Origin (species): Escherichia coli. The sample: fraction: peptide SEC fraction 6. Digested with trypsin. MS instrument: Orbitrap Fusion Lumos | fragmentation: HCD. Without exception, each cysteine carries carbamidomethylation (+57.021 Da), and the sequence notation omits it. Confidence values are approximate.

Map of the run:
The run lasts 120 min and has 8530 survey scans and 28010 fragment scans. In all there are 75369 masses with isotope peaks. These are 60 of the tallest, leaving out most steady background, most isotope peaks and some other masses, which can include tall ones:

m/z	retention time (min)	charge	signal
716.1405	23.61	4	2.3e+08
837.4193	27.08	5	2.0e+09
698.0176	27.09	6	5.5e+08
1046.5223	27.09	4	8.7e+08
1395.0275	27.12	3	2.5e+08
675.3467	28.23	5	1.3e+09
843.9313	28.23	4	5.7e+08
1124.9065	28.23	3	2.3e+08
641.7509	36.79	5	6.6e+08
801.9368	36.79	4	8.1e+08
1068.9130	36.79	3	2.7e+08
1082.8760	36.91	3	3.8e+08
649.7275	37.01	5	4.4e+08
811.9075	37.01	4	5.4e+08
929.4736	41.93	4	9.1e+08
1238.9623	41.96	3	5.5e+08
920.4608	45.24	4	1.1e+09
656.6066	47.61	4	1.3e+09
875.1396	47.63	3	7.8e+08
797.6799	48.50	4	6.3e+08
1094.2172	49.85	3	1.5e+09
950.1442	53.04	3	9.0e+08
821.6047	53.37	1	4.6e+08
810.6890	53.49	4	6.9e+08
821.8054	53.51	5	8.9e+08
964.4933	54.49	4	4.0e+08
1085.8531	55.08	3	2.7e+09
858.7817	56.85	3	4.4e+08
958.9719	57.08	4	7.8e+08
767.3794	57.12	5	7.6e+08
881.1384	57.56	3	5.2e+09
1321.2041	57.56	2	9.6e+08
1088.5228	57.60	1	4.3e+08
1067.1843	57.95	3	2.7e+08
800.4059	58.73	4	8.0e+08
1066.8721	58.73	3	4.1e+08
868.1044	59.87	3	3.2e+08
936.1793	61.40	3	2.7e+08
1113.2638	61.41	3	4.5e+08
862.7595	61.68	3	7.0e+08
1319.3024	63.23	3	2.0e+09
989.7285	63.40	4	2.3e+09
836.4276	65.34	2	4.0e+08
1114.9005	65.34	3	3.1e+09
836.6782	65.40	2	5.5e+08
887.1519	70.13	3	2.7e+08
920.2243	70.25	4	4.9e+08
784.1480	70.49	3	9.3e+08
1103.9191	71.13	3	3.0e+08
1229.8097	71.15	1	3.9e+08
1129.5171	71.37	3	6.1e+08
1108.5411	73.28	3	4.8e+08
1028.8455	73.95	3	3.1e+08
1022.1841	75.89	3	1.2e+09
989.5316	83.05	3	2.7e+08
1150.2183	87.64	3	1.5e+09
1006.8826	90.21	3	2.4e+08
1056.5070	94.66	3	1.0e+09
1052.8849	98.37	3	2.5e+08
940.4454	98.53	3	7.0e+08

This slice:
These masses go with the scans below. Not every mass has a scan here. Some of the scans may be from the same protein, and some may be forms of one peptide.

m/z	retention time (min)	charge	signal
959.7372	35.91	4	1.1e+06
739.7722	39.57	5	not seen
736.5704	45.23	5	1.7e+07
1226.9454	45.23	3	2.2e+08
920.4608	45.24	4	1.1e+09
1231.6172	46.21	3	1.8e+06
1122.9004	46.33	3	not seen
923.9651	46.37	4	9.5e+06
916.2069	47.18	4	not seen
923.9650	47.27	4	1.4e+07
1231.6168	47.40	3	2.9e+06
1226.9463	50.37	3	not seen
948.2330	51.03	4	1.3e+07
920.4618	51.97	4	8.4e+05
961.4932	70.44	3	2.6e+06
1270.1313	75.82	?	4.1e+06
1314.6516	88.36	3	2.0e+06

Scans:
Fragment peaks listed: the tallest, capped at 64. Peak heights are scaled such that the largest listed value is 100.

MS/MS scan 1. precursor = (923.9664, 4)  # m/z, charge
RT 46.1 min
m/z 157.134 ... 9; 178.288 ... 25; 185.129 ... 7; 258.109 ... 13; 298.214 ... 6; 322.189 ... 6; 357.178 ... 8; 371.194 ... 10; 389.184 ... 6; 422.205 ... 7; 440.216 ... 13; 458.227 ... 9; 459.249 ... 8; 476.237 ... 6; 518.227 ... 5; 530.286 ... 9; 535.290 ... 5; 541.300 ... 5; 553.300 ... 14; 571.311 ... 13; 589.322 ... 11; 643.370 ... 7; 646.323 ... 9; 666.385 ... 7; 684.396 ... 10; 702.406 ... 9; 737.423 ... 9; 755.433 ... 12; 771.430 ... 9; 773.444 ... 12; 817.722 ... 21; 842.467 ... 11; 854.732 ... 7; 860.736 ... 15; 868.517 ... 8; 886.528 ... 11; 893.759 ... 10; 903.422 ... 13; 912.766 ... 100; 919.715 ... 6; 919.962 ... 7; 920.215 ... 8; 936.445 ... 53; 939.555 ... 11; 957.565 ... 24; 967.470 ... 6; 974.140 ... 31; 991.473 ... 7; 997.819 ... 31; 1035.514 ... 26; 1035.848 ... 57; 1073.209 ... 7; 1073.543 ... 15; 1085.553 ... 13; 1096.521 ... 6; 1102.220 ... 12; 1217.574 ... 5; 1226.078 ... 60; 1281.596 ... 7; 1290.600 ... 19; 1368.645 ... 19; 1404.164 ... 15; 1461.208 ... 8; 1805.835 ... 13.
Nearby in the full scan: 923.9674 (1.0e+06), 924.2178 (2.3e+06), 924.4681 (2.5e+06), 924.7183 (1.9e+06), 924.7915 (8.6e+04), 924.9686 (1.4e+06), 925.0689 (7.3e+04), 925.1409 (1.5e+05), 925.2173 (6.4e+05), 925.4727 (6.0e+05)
Annotated peaks:
912.766 y23+++
1226.078 y20++
1035.848 y27+++ iso1
936.445 y24+++
997.819 y26+++
974.140 y25+++
1035.514 y27+++
957.565 b10
817.722 y20+++
1290.600 y21++
1368.645 y23++
1404.164 y24++
1073.543 y28+++ iso1
860.736 y21+++
1805.835 y15
903.422 y15++
1085.553 y9
571.311 b6-H2O
258.109 b3-H2O
773.444 b8
1102.220 y29+++
755.433 b8-H2O
939.555 b10-H2O
886.528 b9
842.467 y7
589.322 b6
893.759 y22+++
684.396 b7-H2O
371.194 b4-H2O
157.134 internal-LA-CO
458.227 b5-H2O
646.323 internal-PYQEK
771.430 y6
702.406 b7
530.286 y4
357.178 internal-AGVE
459.249 y3
920.215 p-NH3++++ iso2
868.517 b9-H2O
919.962 p-NH3++++ iso1
185.129 internal-LA
1281.596 y21-H2O++
1073.209 y28+++
643.370 y5
919.715 p-NH3++++
298.214 internal-ILA
476.237 b5
322.189 y2
389.184 internal-PYQ
967.470 y16++
1217.574 y20-NH3++
518.227 internal-EPYQ
Leading candidate: TSSLSILAIAGVEPYQEKPGEE(+14.02)YMNEAQLAHFR [low]; or TSSLSILAIAGVEPYQEKPGE(+14.02)EYMNEAQLAHFR [low]
These differ only in where the modification sits.
Protein: RNA polymerase-binding transcription factor DksA (dksA, P0ABS3)

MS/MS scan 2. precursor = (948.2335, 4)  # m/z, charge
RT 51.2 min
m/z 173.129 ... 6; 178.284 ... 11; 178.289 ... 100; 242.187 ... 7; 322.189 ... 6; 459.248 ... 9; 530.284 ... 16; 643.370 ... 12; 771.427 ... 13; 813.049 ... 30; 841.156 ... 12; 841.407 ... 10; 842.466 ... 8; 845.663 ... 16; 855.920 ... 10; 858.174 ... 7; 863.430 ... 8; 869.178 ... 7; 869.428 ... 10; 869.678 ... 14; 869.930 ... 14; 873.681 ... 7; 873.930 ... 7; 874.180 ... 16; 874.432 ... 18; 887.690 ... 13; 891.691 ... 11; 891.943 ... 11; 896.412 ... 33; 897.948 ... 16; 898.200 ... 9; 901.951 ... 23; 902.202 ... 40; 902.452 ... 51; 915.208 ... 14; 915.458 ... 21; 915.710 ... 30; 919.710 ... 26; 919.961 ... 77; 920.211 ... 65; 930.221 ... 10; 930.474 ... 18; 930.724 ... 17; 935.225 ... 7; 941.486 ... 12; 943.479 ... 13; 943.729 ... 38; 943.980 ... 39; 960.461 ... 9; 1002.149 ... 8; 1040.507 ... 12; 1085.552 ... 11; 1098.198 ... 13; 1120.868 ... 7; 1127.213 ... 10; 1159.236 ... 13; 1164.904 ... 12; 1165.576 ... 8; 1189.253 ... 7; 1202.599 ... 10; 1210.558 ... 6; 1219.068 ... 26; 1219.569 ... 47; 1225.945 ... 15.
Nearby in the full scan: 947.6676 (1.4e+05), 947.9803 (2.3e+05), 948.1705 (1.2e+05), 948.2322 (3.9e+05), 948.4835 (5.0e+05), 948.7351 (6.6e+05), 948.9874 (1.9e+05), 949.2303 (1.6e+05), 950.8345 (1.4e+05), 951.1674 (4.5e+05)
Annotated peaks: no ion series assigned
Leading candidate: unidentified

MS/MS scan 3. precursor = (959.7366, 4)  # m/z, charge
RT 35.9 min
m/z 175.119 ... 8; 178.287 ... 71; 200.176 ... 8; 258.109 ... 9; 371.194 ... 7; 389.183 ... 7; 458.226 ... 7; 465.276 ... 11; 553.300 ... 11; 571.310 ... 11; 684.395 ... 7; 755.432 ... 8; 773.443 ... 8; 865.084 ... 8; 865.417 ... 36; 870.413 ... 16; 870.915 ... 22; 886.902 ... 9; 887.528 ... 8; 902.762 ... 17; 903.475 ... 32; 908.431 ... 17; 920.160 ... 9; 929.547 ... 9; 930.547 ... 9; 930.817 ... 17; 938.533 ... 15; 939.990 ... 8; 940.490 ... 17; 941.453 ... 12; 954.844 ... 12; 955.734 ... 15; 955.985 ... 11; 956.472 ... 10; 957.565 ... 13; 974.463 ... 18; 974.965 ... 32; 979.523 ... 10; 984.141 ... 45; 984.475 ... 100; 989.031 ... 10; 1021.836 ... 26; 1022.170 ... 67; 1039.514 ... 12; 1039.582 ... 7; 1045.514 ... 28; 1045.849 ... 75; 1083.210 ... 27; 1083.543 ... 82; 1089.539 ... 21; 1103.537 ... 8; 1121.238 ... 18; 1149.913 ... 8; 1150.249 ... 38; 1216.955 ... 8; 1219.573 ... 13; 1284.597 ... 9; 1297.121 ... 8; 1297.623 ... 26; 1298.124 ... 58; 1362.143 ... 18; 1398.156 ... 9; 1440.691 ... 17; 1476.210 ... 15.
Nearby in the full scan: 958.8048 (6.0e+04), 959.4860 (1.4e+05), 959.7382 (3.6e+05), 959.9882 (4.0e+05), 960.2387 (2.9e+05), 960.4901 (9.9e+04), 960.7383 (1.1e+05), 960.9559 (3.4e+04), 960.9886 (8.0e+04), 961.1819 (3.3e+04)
Annotated peaks:
984.475 y25+++ iso1
1083.543 y28+++ iso1
1045.849 y27+++ iso1
1022.170 y26+++ iso1
1298.124 y21++ iso1
984.141 y25+++
865.417 y21+++
974.965 y16++
1045.514 y27+++
1083.210 y28+++
1297.623 y21++
1021.836 y26+++
1362.143 y22++
908.431 y22+++
957.565 b10
941.453 y23+++
571.310 b6-H2O
258.109 b3-H2O
1103.537 y18++
755.432 b8-H2O
175.119 y1
773.443 b8
1149.913 y30+++
458.226 b5-H2O
371.194 b4-H2O
684.395 b7-H2O
389.183 internal-PYQ
Leading candidate: TSSLSILAIAGVEPYQEKPGEEYMN(+0.98)EAQLAHFRR [low]; or TSSLSILAIAGVEPYQEKPGEEYMNEAQ(+0.98)LAHFRR [very low]
These differ only in where the modification sits.
Protein: RNA polymerase-binding transcription factor DksA (dksA, P0ABS3), if the peptide is right

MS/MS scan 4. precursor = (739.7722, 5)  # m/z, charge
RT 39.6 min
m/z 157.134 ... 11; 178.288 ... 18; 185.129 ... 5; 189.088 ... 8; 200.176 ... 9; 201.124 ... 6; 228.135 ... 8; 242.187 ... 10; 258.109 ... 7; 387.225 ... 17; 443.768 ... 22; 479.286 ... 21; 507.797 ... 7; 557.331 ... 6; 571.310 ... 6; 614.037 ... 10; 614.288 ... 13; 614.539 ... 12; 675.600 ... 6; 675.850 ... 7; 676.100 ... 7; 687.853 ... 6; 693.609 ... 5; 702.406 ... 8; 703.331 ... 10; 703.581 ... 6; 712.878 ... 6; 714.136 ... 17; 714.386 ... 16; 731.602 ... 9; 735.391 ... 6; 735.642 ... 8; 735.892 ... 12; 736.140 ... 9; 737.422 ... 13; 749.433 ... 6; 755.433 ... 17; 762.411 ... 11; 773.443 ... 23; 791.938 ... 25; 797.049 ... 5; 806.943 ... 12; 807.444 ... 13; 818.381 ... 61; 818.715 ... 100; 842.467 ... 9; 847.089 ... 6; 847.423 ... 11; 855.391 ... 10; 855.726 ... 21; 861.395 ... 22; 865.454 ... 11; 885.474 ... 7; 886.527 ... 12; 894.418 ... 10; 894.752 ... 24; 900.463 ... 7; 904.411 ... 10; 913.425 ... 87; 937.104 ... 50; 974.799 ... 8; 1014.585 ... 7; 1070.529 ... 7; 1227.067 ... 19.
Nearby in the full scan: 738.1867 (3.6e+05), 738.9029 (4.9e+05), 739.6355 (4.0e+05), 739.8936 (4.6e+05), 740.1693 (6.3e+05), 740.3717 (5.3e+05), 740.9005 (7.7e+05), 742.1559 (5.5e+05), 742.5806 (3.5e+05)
Annotated peaks:
818.715 y20+++ iso1
913.425 y23+++
818.381 y20+++
937.104 y24+++
894.752 y22+++ iso1
773.443 b8
861.395 y21+++
1227.067 y20++
755.433 b8-H2O
886.527 b9
894.418 y22+++
904.411 y15++
842.467 y7
228.135 internal-AGV
974.799 y25+++
189.088 b2
702.406 b7
1014.585 b11
258.109 b3-H2O
571.310 b6-H2O
Leading candidate: TSSLSILAIAGVEPYQEKPGEEYM(+15.99)NEAQLAHFR [fairly high]
Protein: RNA polymerase-binding transcription factor DksA (dksA, P0ABS3)

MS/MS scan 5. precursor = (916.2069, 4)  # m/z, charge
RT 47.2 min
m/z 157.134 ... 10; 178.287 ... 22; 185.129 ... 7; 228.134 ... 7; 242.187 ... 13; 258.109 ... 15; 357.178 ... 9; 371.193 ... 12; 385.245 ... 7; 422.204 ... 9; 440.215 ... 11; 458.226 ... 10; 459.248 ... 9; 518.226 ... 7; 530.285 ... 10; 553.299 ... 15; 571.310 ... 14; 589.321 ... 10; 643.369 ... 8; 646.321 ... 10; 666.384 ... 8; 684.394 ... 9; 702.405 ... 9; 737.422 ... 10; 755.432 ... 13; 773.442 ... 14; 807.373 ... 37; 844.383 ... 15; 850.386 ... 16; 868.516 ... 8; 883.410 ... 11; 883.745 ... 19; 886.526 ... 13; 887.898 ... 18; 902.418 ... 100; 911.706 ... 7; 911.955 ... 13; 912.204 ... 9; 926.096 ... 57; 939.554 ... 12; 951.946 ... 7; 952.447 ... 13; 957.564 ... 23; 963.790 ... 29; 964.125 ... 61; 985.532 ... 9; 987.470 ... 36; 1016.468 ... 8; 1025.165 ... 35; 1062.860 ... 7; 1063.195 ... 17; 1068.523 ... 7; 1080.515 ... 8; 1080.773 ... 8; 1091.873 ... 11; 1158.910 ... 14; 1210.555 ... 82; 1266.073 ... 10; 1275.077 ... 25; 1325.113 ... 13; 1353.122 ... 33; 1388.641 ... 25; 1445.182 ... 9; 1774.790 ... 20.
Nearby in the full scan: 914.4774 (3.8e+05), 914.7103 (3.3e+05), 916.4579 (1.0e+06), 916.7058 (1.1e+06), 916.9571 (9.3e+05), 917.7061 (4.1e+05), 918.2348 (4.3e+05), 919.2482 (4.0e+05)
Compared with scan 4, this peptide measures about 33.03 Da lighter. The peaks in common include scan 4's b7, b8 and b9. Moved by the same mass, divided by the ion's charge: that scan's y15++ to 887.898, y20++ to 1210.555, y20+++ to 807.373, y21+++ to 850.386, y22+++ to 883.410.
Annotated peaks:
902.418 y23+++
1210.555 y20++
964.125 y25+++ iso1
926.096 y24+++
807.373 y20+++
987.470 y26+++
1025.165 y27+++
1353.122 y23++
963.790 y25+++
1388.641 y24++
1275.077 y21++
957.564 b10
1774.790 y15
883.745 y22+++ iso1
887.898 y15++
1063.195 y28+++ iso1
850.386 y21+++
258.109 b3-H2O
571.310 b6-H2O
773.442 b8
755.432 b8-H2O
911.955 p-NH3++++
952.447 y16++ iso1
886.526 b9
371.193 b4-H2O
939.554 b10-H2O
1091.873 y29+++
883.410 y22+++
157.134 internal-LA-CO
458.226 b5-H2O
646.321 internal-PYQEK
530.285 y4
589.321 b6
1266.073 y21-H2O++
912.204 p-NH3++++ iso1
684.394 b7-H2O
357.178 internal-AGVE
702.405 b7
459.248 y3
1445.182 y25++
643.369 y5
868.516 b9-H2O
1016.468 y17++
518.226 internal-EPYQ
1068.523 y9
385.245 internal-SILA
911.706 p-H2O++++
185.129 internal-LA
228.134 internal-AGV
951.946 y16++
1062.860 y28+++
Leading candidate: TSSLSILAIAGVEPYQEKPGEEYMN(-17.03)EAQLAHFR [low]; or TSSLSILAIAGVEPYQEKPGEEYMNEAQ(-17.03)LAHFR [very low]
These differ only in where the modification sits.
Protein: RNA polymerase-binding transcription factor DksA (dksA, P0ABS3), if the peptide is right

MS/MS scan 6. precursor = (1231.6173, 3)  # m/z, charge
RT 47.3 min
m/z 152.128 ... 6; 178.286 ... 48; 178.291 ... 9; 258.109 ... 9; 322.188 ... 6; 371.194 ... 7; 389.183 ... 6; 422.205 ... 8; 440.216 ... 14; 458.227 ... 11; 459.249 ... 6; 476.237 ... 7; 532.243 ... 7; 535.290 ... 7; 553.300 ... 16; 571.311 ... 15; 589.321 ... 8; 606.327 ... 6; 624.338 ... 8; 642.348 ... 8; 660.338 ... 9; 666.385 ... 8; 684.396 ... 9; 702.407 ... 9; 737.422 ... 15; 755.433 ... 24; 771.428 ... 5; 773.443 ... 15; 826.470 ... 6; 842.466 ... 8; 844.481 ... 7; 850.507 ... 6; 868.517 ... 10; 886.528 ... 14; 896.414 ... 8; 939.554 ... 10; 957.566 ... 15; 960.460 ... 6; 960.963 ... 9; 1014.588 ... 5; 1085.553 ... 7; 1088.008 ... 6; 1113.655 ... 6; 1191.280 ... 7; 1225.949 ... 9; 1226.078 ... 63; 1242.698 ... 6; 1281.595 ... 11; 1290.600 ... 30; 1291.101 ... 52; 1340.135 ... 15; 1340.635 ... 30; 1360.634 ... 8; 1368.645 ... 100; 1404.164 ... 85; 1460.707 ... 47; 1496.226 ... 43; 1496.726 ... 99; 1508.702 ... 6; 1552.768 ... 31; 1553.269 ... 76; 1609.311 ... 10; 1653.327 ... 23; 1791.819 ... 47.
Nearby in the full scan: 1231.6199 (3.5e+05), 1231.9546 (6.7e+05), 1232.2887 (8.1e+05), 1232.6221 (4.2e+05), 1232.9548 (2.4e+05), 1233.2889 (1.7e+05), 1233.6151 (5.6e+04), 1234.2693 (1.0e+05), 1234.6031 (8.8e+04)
Against scan 4, the neutral mass is about 1.99 Da lighter. The peaks in common include scan 4's b7, b8, b9, b11 and y7. Moved by the same mass, divided by the ion's charge: that scan's y20++ to 1226.078.
Annotated peaks:
1368.645 y23++
1496.726 y26++ iso1
1404.164 y24++
1553.269 y27++ iso1
1226.078 y20++
1291.101 y21++ iso1
1460.707 y25++
1791.819 y15
1496.226 y26++
1552.768 y27++
1290.600 y21++
1340.635 y22++ iso1
755.433 b8-H2O
773.443 b8
1340.135 y22++
571.311 b6-H2O
957.566 b10
886.528 b9
1281.595 y21-H2O++
458.227 b5-H2O
939.554 b10-H2O
1609.311 y28++
868.517 b9-H2O
660.338 internal-PYQE(+14.02)K
702.407 b7
1225.949 p-NH3+++
960.963 y16++ iso1
684.396 b7-H2O
258.109 b3-H2O
896.414 y15++
589.321 b6
842.466 y7
371.194 b4-H2O
476.237 b5
532.243 internal-PYQE(+14.02)
1085.553 y9
960.460 y16++
1508.702 y12
1113.655 b12
459.249 y3
389.183 internal-PYQ
322.188 y2
1242.698 b13
1014.588 b11
771.428 y6
Leading candidate: TSSLSILAIAGVEPYQE(+14.02)KPGEEYMNEAQLAHFR [fairly high]
Protein: RNA polymerase-binding transcription factor DksA (dksA, P0ABS3)

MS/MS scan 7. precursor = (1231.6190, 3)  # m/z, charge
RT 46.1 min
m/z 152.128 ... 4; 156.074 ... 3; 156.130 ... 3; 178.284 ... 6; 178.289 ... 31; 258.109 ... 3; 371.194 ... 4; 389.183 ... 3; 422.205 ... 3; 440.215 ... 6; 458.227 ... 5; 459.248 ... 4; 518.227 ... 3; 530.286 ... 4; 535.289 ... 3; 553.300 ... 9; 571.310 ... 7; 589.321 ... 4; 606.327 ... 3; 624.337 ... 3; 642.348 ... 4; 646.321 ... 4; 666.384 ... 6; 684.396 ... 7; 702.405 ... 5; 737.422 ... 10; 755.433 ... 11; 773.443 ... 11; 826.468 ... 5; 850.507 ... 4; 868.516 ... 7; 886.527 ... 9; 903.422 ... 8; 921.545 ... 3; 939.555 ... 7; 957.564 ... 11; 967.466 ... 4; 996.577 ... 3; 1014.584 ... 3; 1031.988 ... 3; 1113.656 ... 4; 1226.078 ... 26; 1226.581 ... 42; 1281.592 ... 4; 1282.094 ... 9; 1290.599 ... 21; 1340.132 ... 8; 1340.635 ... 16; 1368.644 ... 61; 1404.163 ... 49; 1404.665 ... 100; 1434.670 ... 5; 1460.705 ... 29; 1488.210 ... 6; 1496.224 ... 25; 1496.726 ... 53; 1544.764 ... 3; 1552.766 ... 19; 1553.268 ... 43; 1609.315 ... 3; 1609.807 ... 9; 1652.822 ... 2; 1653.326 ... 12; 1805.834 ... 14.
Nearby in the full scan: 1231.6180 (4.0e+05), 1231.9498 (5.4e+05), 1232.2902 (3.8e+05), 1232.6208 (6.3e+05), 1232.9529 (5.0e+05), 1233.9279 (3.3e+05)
Annotated peaks:
1404.665 y24++ iso1
1368.644 y23++
1496.726 y26++ iso1
1404.163 y24++
1553.268 y27++ iso1
1226.581 y20++ iso1
1460.705 y25++
1226.078 y20++
1496.224 y26++
1290.599 y21++
1552.766 y27++
1340.635 y22++ iso1
1805.834 y15
957.564 b10
773.443 b8
755.433 b8-H2O
1282.094 y21-NH3++
886.527 b9
1609.807 y28++ iso1
1340.132 y22++
903.422 y15++
571.310 b6-H2O
684.396 b7-H2O
939.555 b10-H2O
868.516 b9-H2O
702.405 b7
458.227 b5-H2O
589.321 b6
646.321 internal-PYQEK
1281.592 y21-H2O++
459.248 y3
967.466 y16++
371.194 b4-H2O
1113.656 b12
530.286 y4
1014.584 b11
518.227 internal-EPYQ
1031.988 y17++
389.183 internal-PYQ
258.109 b3-H2O
996.577 b11-H2O
1609.315 y28++
1652.822 y29++
Leading candidate: TSSLSILAIAGVEPYQEKPGEEYMNE(+14.02)AQLAHFR [very low]; or TSSLSILAIAGVEPYQEKPGEE(+14.02)YMNEAQLAHFR [very low]; or TSSLSILAIAGVEPYQEKPGE(+14.02)EYMNEAQLAHFR [very low]
These differ only in where the modification sits.
Protein: RNA polymerase-binding transcription factor DksA (dksA, P0ABS3), if the peptide is right

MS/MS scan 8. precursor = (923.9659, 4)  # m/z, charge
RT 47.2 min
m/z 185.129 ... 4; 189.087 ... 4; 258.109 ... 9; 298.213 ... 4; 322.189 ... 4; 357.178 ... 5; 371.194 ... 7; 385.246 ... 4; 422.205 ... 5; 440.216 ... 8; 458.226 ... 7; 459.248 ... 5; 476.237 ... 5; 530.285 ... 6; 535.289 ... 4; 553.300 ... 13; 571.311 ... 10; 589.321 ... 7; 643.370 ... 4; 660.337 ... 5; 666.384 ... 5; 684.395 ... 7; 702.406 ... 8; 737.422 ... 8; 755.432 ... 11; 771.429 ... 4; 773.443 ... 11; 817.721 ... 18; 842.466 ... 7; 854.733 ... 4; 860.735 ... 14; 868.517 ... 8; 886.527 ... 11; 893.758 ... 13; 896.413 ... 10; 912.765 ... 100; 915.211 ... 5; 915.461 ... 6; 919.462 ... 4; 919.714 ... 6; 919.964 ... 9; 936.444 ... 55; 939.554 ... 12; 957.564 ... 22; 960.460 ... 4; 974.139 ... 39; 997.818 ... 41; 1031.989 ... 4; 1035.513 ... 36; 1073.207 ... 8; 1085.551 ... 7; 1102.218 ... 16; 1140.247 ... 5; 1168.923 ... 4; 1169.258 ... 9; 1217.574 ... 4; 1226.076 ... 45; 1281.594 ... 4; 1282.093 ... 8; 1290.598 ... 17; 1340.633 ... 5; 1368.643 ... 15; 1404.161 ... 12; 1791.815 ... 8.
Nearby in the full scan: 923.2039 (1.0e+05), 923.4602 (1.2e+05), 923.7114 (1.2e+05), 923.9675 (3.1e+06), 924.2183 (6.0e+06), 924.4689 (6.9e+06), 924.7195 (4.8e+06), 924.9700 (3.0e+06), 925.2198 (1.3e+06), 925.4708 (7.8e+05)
Same neutral mass as scan 6, at another charge and at about the same time. Recurring here: that scan's y9, y15, y15++, y16++, y20++, y21++, y23++ and y24++.
Annotated peaks:
912.765 y23+++
936.444 y24+++
1226.076 y20++
997.818 y26+++
974.139 y25+++
1035.513 y27+++
957.564 b10
817.721 y20+++
1290.598 y21++
1102.218 y29+++
1368.643 y23++
860.735 y21+++
893.758 y22+++
939.554 b10-H2O
1404.161 y24++
886.527 b9
755.432 b8-H2O
773.443 b8
896.413 y15++
571.311 b6-H2O
1169.258 y31+++ iso1
258.109 b3-H2O
919.964 p-NH3++++ iso1
1791.815 y15
702.406 b7
1282.093 y21-NH3++
1073.207 y28+++
868.517 b9-H2O
371.194 b4-H2O
589.321 b6
842.466 y7
458.226 b5-H2O
1085.551 y9
684.395 b7-H2O
530.285 y4
919.714 p-NH3++++
476.237 b5
357.178 internal-AGVE
459.248 y3
660.337 internal-PYQE(+14.02)K
189.087 b2
771.429 y6
1281.594 y21-H2O++
919.462 p-H2O++++
322.189 y2
643.370 y5
185.129 internal-LA
298.213 internal-ILA
1168.923 y31+++
1031.989 y17++
1217.574 y20-NH3++
960.460 y16++
385.246 internal-SILA
Leading candidate: TSSLSILAIAGVEPYQE(+14.02)KPGEEYMNEAQLAHFR [fairly high]
Protein: RNA polymerase-binding transcription factor DksA (dksA, P0ABS3)

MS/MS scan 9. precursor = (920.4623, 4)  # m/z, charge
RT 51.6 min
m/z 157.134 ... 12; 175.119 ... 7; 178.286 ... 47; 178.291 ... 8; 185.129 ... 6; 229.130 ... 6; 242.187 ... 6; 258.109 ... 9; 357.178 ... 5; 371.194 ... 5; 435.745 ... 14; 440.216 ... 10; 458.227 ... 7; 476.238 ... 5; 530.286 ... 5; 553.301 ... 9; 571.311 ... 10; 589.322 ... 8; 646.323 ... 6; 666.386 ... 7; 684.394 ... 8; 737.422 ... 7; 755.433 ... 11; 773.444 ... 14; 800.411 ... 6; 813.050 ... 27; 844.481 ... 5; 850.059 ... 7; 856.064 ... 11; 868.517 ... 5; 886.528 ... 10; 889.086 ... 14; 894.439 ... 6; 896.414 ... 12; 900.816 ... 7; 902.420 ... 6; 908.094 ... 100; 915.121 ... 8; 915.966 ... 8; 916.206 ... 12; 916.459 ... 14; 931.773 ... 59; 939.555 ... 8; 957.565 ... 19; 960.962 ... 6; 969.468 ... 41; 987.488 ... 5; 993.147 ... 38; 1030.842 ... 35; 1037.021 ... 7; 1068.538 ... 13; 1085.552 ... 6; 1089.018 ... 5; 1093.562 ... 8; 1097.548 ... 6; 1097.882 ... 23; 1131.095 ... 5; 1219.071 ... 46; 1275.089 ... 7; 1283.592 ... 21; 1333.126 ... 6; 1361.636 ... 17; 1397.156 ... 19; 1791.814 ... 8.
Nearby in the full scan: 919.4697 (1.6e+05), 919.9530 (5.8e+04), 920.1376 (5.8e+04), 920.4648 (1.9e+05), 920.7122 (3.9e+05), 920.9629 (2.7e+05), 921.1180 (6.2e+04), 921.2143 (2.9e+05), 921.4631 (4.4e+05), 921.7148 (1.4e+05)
Compared with scan 6, this peptide measures about 14.01 Da lighter. Shared peaks include scan 6's b5, b6, b8, b9, b10, y9, y15 and y15++. Shifted by that mass, divided by the ion's charge: that scan's y20++ to 1219.071, y21++ to 1283.592, y22++ to 1333.126, y23++ to 1361.636, y24++ to 1397.156.
Annotated peaks:
908.094 y23+++
931.773 y24+++
1219.071 y20++
969.468 y25+++
993.147 y26+++
1030.842 y27+++
813.050 y20+++
1097.882 y29+++ iso1
1283.592 y21++
957.565 b10
1397.156 y24++
1361.636 y23++
916.459 p-NH3++++ iso1
889.086 y22+++
773.444 b8
1068.538 y28+++
896.414 y15++
157.134 internal-LA-CO
916.206 p-NH3++++
755.433 b8-H2O
856.064 y21+++
886.528 b9
571.311 b6-H2O
258.109 b3-H2O
915.966 p-H2O++++
684.394 b7-H2O
939.555 b10-H2O
589.322 b6
1791.814 y15
175.119 y1
458.227 b5-H2O
1275.089 y21-NH3++
1097.548 y29+++
1333.126 y22++
185.129 internal-LA
1085.552 y9
646.323 internal-PYQEK
868.517 b9-H2O
1089.018 y18++
530.286 y4
357.178 internal-AGVE
371.194 b4-H2O
476.238 b5
Leading candidate: TSSLSILAIAGVEPYQEKPGEEYMNEAQLAHFR [fairly high]
Protein: RNA polymerase-binding transcription factor DksA (dksA, P0ABS3)

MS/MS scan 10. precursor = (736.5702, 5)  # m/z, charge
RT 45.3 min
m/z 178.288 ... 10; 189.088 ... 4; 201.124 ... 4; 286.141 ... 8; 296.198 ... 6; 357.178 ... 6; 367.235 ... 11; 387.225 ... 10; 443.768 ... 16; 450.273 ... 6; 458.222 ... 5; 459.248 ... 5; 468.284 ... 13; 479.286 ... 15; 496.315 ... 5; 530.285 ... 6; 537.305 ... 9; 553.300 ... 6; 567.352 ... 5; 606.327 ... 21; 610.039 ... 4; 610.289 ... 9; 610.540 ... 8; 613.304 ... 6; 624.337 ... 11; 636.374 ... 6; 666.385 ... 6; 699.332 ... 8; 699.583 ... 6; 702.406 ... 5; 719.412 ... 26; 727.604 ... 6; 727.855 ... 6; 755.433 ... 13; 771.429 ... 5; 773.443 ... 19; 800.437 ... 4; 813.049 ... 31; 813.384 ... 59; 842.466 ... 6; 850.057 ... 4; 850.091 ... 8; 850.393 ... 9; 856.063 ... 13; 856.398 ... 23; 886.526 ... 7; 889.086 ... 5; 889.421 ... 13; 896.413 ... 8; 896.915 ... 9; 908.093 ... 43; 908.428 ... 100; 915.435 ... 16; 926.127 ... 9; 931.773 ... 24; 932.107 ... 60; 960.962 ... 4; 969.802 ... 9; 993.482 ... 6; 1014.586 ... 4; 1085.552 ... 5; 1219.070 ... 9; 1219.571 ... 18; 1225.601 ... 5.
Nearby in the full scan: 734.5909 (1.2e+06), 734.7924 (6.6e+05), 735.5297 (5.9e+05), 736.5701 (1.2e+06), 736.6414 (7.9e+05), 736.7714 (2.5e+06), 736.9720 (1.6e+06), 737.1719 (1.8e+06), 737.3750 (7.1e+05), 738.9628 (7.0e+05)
The same neutral mass as scan 9, at another charge, but 6 min earlier. Shared peaks include scan 9's y9, y15++, y20++, y20+++, y21+++, y22+++, y23+++ and y24+++.
Annotated peaks:
908.428 y23+++ iso1
932.107 y24+++ iso1
813.384 y20+++ iso1
908.093 y23+++
813.049 y20+++
931.773 y24+++
856.398 y21+++ iso1
773.443 b8
1219.571 y20++ iso1
889.421 y22+++ iso1
755.433 b8-H2O
856.063 y21+++
896.915 y15++ iso1
1219.070 y20++
286.141 internal-GVE
896.413 y15++
886.526 b9
357.178 internal-AGVE
530.285 y4
842.466 y7
771.429 y6
458.222 b5-H2O
1085.552 y9
702.406 b7
459.248 y3
889.086 y22+++
189.088 b2
1014.586 b11
Leading candidate: TSSLSILAIAGVEPYQEKPGEEYMNEAQLAHFR [fairly high]
Protein: RNA polymerase-binding transcription factor DksA (dksA, P0ABS3)

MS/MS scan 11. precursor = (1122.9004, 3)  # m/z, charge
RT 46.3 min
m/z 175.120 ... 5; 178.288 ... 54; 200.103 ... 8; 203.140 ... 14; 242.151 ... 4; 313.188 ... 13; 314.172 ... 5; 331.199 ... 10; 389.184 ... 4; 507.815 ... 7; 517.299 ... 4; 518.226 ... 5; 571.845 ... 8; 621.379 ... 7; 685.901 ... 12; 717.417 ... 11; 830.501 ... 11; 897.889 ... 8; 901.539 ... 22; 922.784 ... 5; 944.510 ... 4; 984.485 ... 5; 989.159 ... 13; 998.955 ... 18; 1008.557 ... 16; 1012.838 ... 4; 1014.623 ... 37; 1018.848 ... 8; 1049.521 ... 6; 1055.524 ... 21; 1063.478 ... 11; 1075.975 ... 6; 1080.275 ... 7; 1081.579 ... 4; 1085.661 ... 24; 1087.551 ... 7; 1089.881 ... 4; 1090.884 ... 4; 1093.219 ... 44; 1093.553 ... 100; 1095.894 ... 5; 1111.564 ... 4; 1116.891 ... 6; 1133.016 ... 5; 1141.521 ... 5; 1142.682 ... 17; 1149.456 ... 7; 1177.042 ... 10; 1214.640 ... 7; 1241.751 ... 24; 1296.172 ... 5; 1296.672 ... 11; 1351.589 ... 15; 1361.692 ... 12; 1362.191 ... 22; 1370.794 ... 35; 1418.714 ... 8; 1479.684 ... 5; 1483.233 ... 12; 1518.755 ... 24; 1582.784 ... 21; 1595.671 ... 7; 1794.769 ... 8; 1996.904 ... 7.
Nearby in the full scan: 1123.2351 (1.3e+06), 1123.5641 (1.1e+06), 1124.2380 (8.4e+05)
Annotated peaks:
1014.623 b10
1370.794 b14
1518.755 b28++
1085.661 b11
1241.751 b13
901.539 b9
1362.191 b25++ iso1
1582.784 b29++
998.955 y17++
1142.682 b12
1008.557 b19++
1351.589 y12
203.140 y2
313.188 y3-H2O
685.901 b14++
1361.692 b25++
1483.233 b27++
830.501 b8
717.417 b7
1063.478 y18++
1296.672 b24++ iso1
331.199 y3
1177.042 y21++
1418.714 b26++
571.845 b12++
200.103 internal-AQ
1214.640 b23++
507.815 b10++
621.379 b13++
1996.904 y17
1116.891 p-H2O+++
1296.172 b24++
1133.016 y20-NH3++
1141.521 y20++
314.172 y3-NH3
518.226 internal-EPYQ
1479.684 y13
517.299 b5
389.184 internal-PYQ
944.510 b18++
242.151 internal-QL
Leading candidate: KTSSLSILAIAGVEPYQEKPGEEYMNEAQLA [high]
Protein: RNA polymerase-binding transcription factor DksA (dksA, P0ABS3)

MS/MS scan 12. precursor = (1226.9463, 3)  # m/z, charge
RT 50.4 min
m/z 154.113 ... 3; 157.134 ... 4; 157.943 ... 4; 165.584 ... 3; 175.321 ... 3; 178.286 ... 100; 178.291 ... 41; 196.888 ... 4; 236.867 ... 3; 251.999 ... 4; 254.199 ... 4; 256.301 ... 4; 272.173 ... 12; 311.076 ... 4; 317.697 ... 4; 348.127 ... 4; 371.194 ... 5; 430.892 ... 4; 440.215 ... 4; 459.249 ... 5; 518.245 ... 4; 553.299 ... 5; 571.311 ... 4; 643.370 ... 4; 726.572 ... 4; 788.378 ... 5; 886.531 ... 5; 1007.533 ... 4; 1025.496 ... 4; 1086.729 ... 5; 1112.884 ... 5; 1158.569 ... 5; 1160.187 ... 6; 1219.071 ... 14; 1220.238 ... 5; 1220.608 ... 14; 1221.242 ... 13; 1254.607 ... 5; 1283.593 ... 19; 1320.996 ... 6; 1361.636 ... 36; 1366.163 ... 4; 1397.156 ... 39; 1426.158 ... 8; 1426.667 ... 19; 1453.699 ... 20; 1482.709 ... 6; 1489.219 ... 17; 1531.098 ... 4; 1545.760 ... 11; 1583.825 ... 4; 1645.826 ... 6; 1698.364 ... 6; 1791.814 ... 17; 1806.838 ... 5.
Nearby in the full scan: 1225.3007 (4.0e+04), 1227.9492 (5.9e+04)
The same neutral mass as scan 10, in a different charge state, but 5 min later. Shared peaks include that scan's b9, y3 and y20++.
Annotated peaks:
1397.156 y24++
1361.636 y23++
1453.699 y25++
1283.593 y21++
1791.814 y15
1489.219 y26++
1219.071 y20++
1545.760 y27++
1645.826 y29++
371.194 b4-H2O
886.531 b9
459.249 y3
571.311 b6-H2O
643.370 y5
Leading candidate: TSSLSILAIAGVEPYQEKPGEEYMNEAQLAHFR [fairly high]
Protein: RNA polymerase-binding transcription factor DksA (dksA, P0ABS3)

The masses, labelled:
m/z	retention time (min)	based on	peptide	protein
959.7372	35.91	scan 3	TSSLSILAIAGVEPYQEKPGEEYMN(+0.98)EAQLAHFRR (only a guess)	dksA, if the peptide is right
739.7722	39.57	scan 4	TSSLSILAIAGVEPYQEKPGEEYM(+15.99)NEAQLAHFR	dksA
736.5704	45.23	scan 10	TSSLSILAIAGVEPYQEKPGEEYMNEAQLAHFR	dksA
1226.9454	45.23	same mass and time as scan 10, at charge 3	TSSLSILAIAGVEPYQEKPGEEYMNEAQLAHFR	dksA
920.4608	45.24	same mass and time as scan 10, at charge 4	TSSLSILAIAGVEPYQEKPGEEYMNEAQLAHFR	dksA
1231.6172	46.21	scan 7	TSSLSILAIAGVEPYQEKPGEEYMNE(+14.02)AQLAHFR (only a guess)	dksA, if the peptide is right
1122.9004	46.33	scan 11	KTSSLSILAIAGVEPYQEKPGEEYMNEAQLA	dksA
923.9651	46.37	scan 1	TSSLSILAIAGVEPYQEKPGEE(+14.02)YMNEAQLAHFR (site uncertain)	dksA
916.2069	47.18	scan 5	TSSLSILAIAGVEPYQEKPGEEYMN(-17.03)EAQLAHFR (uncertain)	dksA, if the peptide is right
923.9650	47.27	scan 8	TSSLSILAIAGVEPYQE(+14.02)KPGEEYMNEAQLAHFR	dksA
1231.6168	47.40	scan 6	TSSLSILAIAGVEPYQE(+14.02)KPGEEYMNEAQLAHFR	dksA
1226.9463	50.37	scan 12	TSSLSILAIAGVEPYQEKPGEEYMNEAQLAHFR	dksA
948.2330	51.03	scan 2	not assigned	-
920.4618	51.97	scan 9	TSSLSILAIAGVEPYQEKPGEEYMNEAQLAHFR	dksA
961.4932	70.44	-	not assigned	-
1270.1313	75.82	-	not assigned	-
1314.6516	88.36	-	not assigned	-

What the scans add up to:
- Scans 1, 4, 6, 8, 9, 10, 11 and 12: 2 peptides of RNA polymerase-binding transcription factor DksA (dksA, P0ABS3). These scans cover residues 8-41 of its 151 residues. Scans 3, 5 and 7 may belong here too.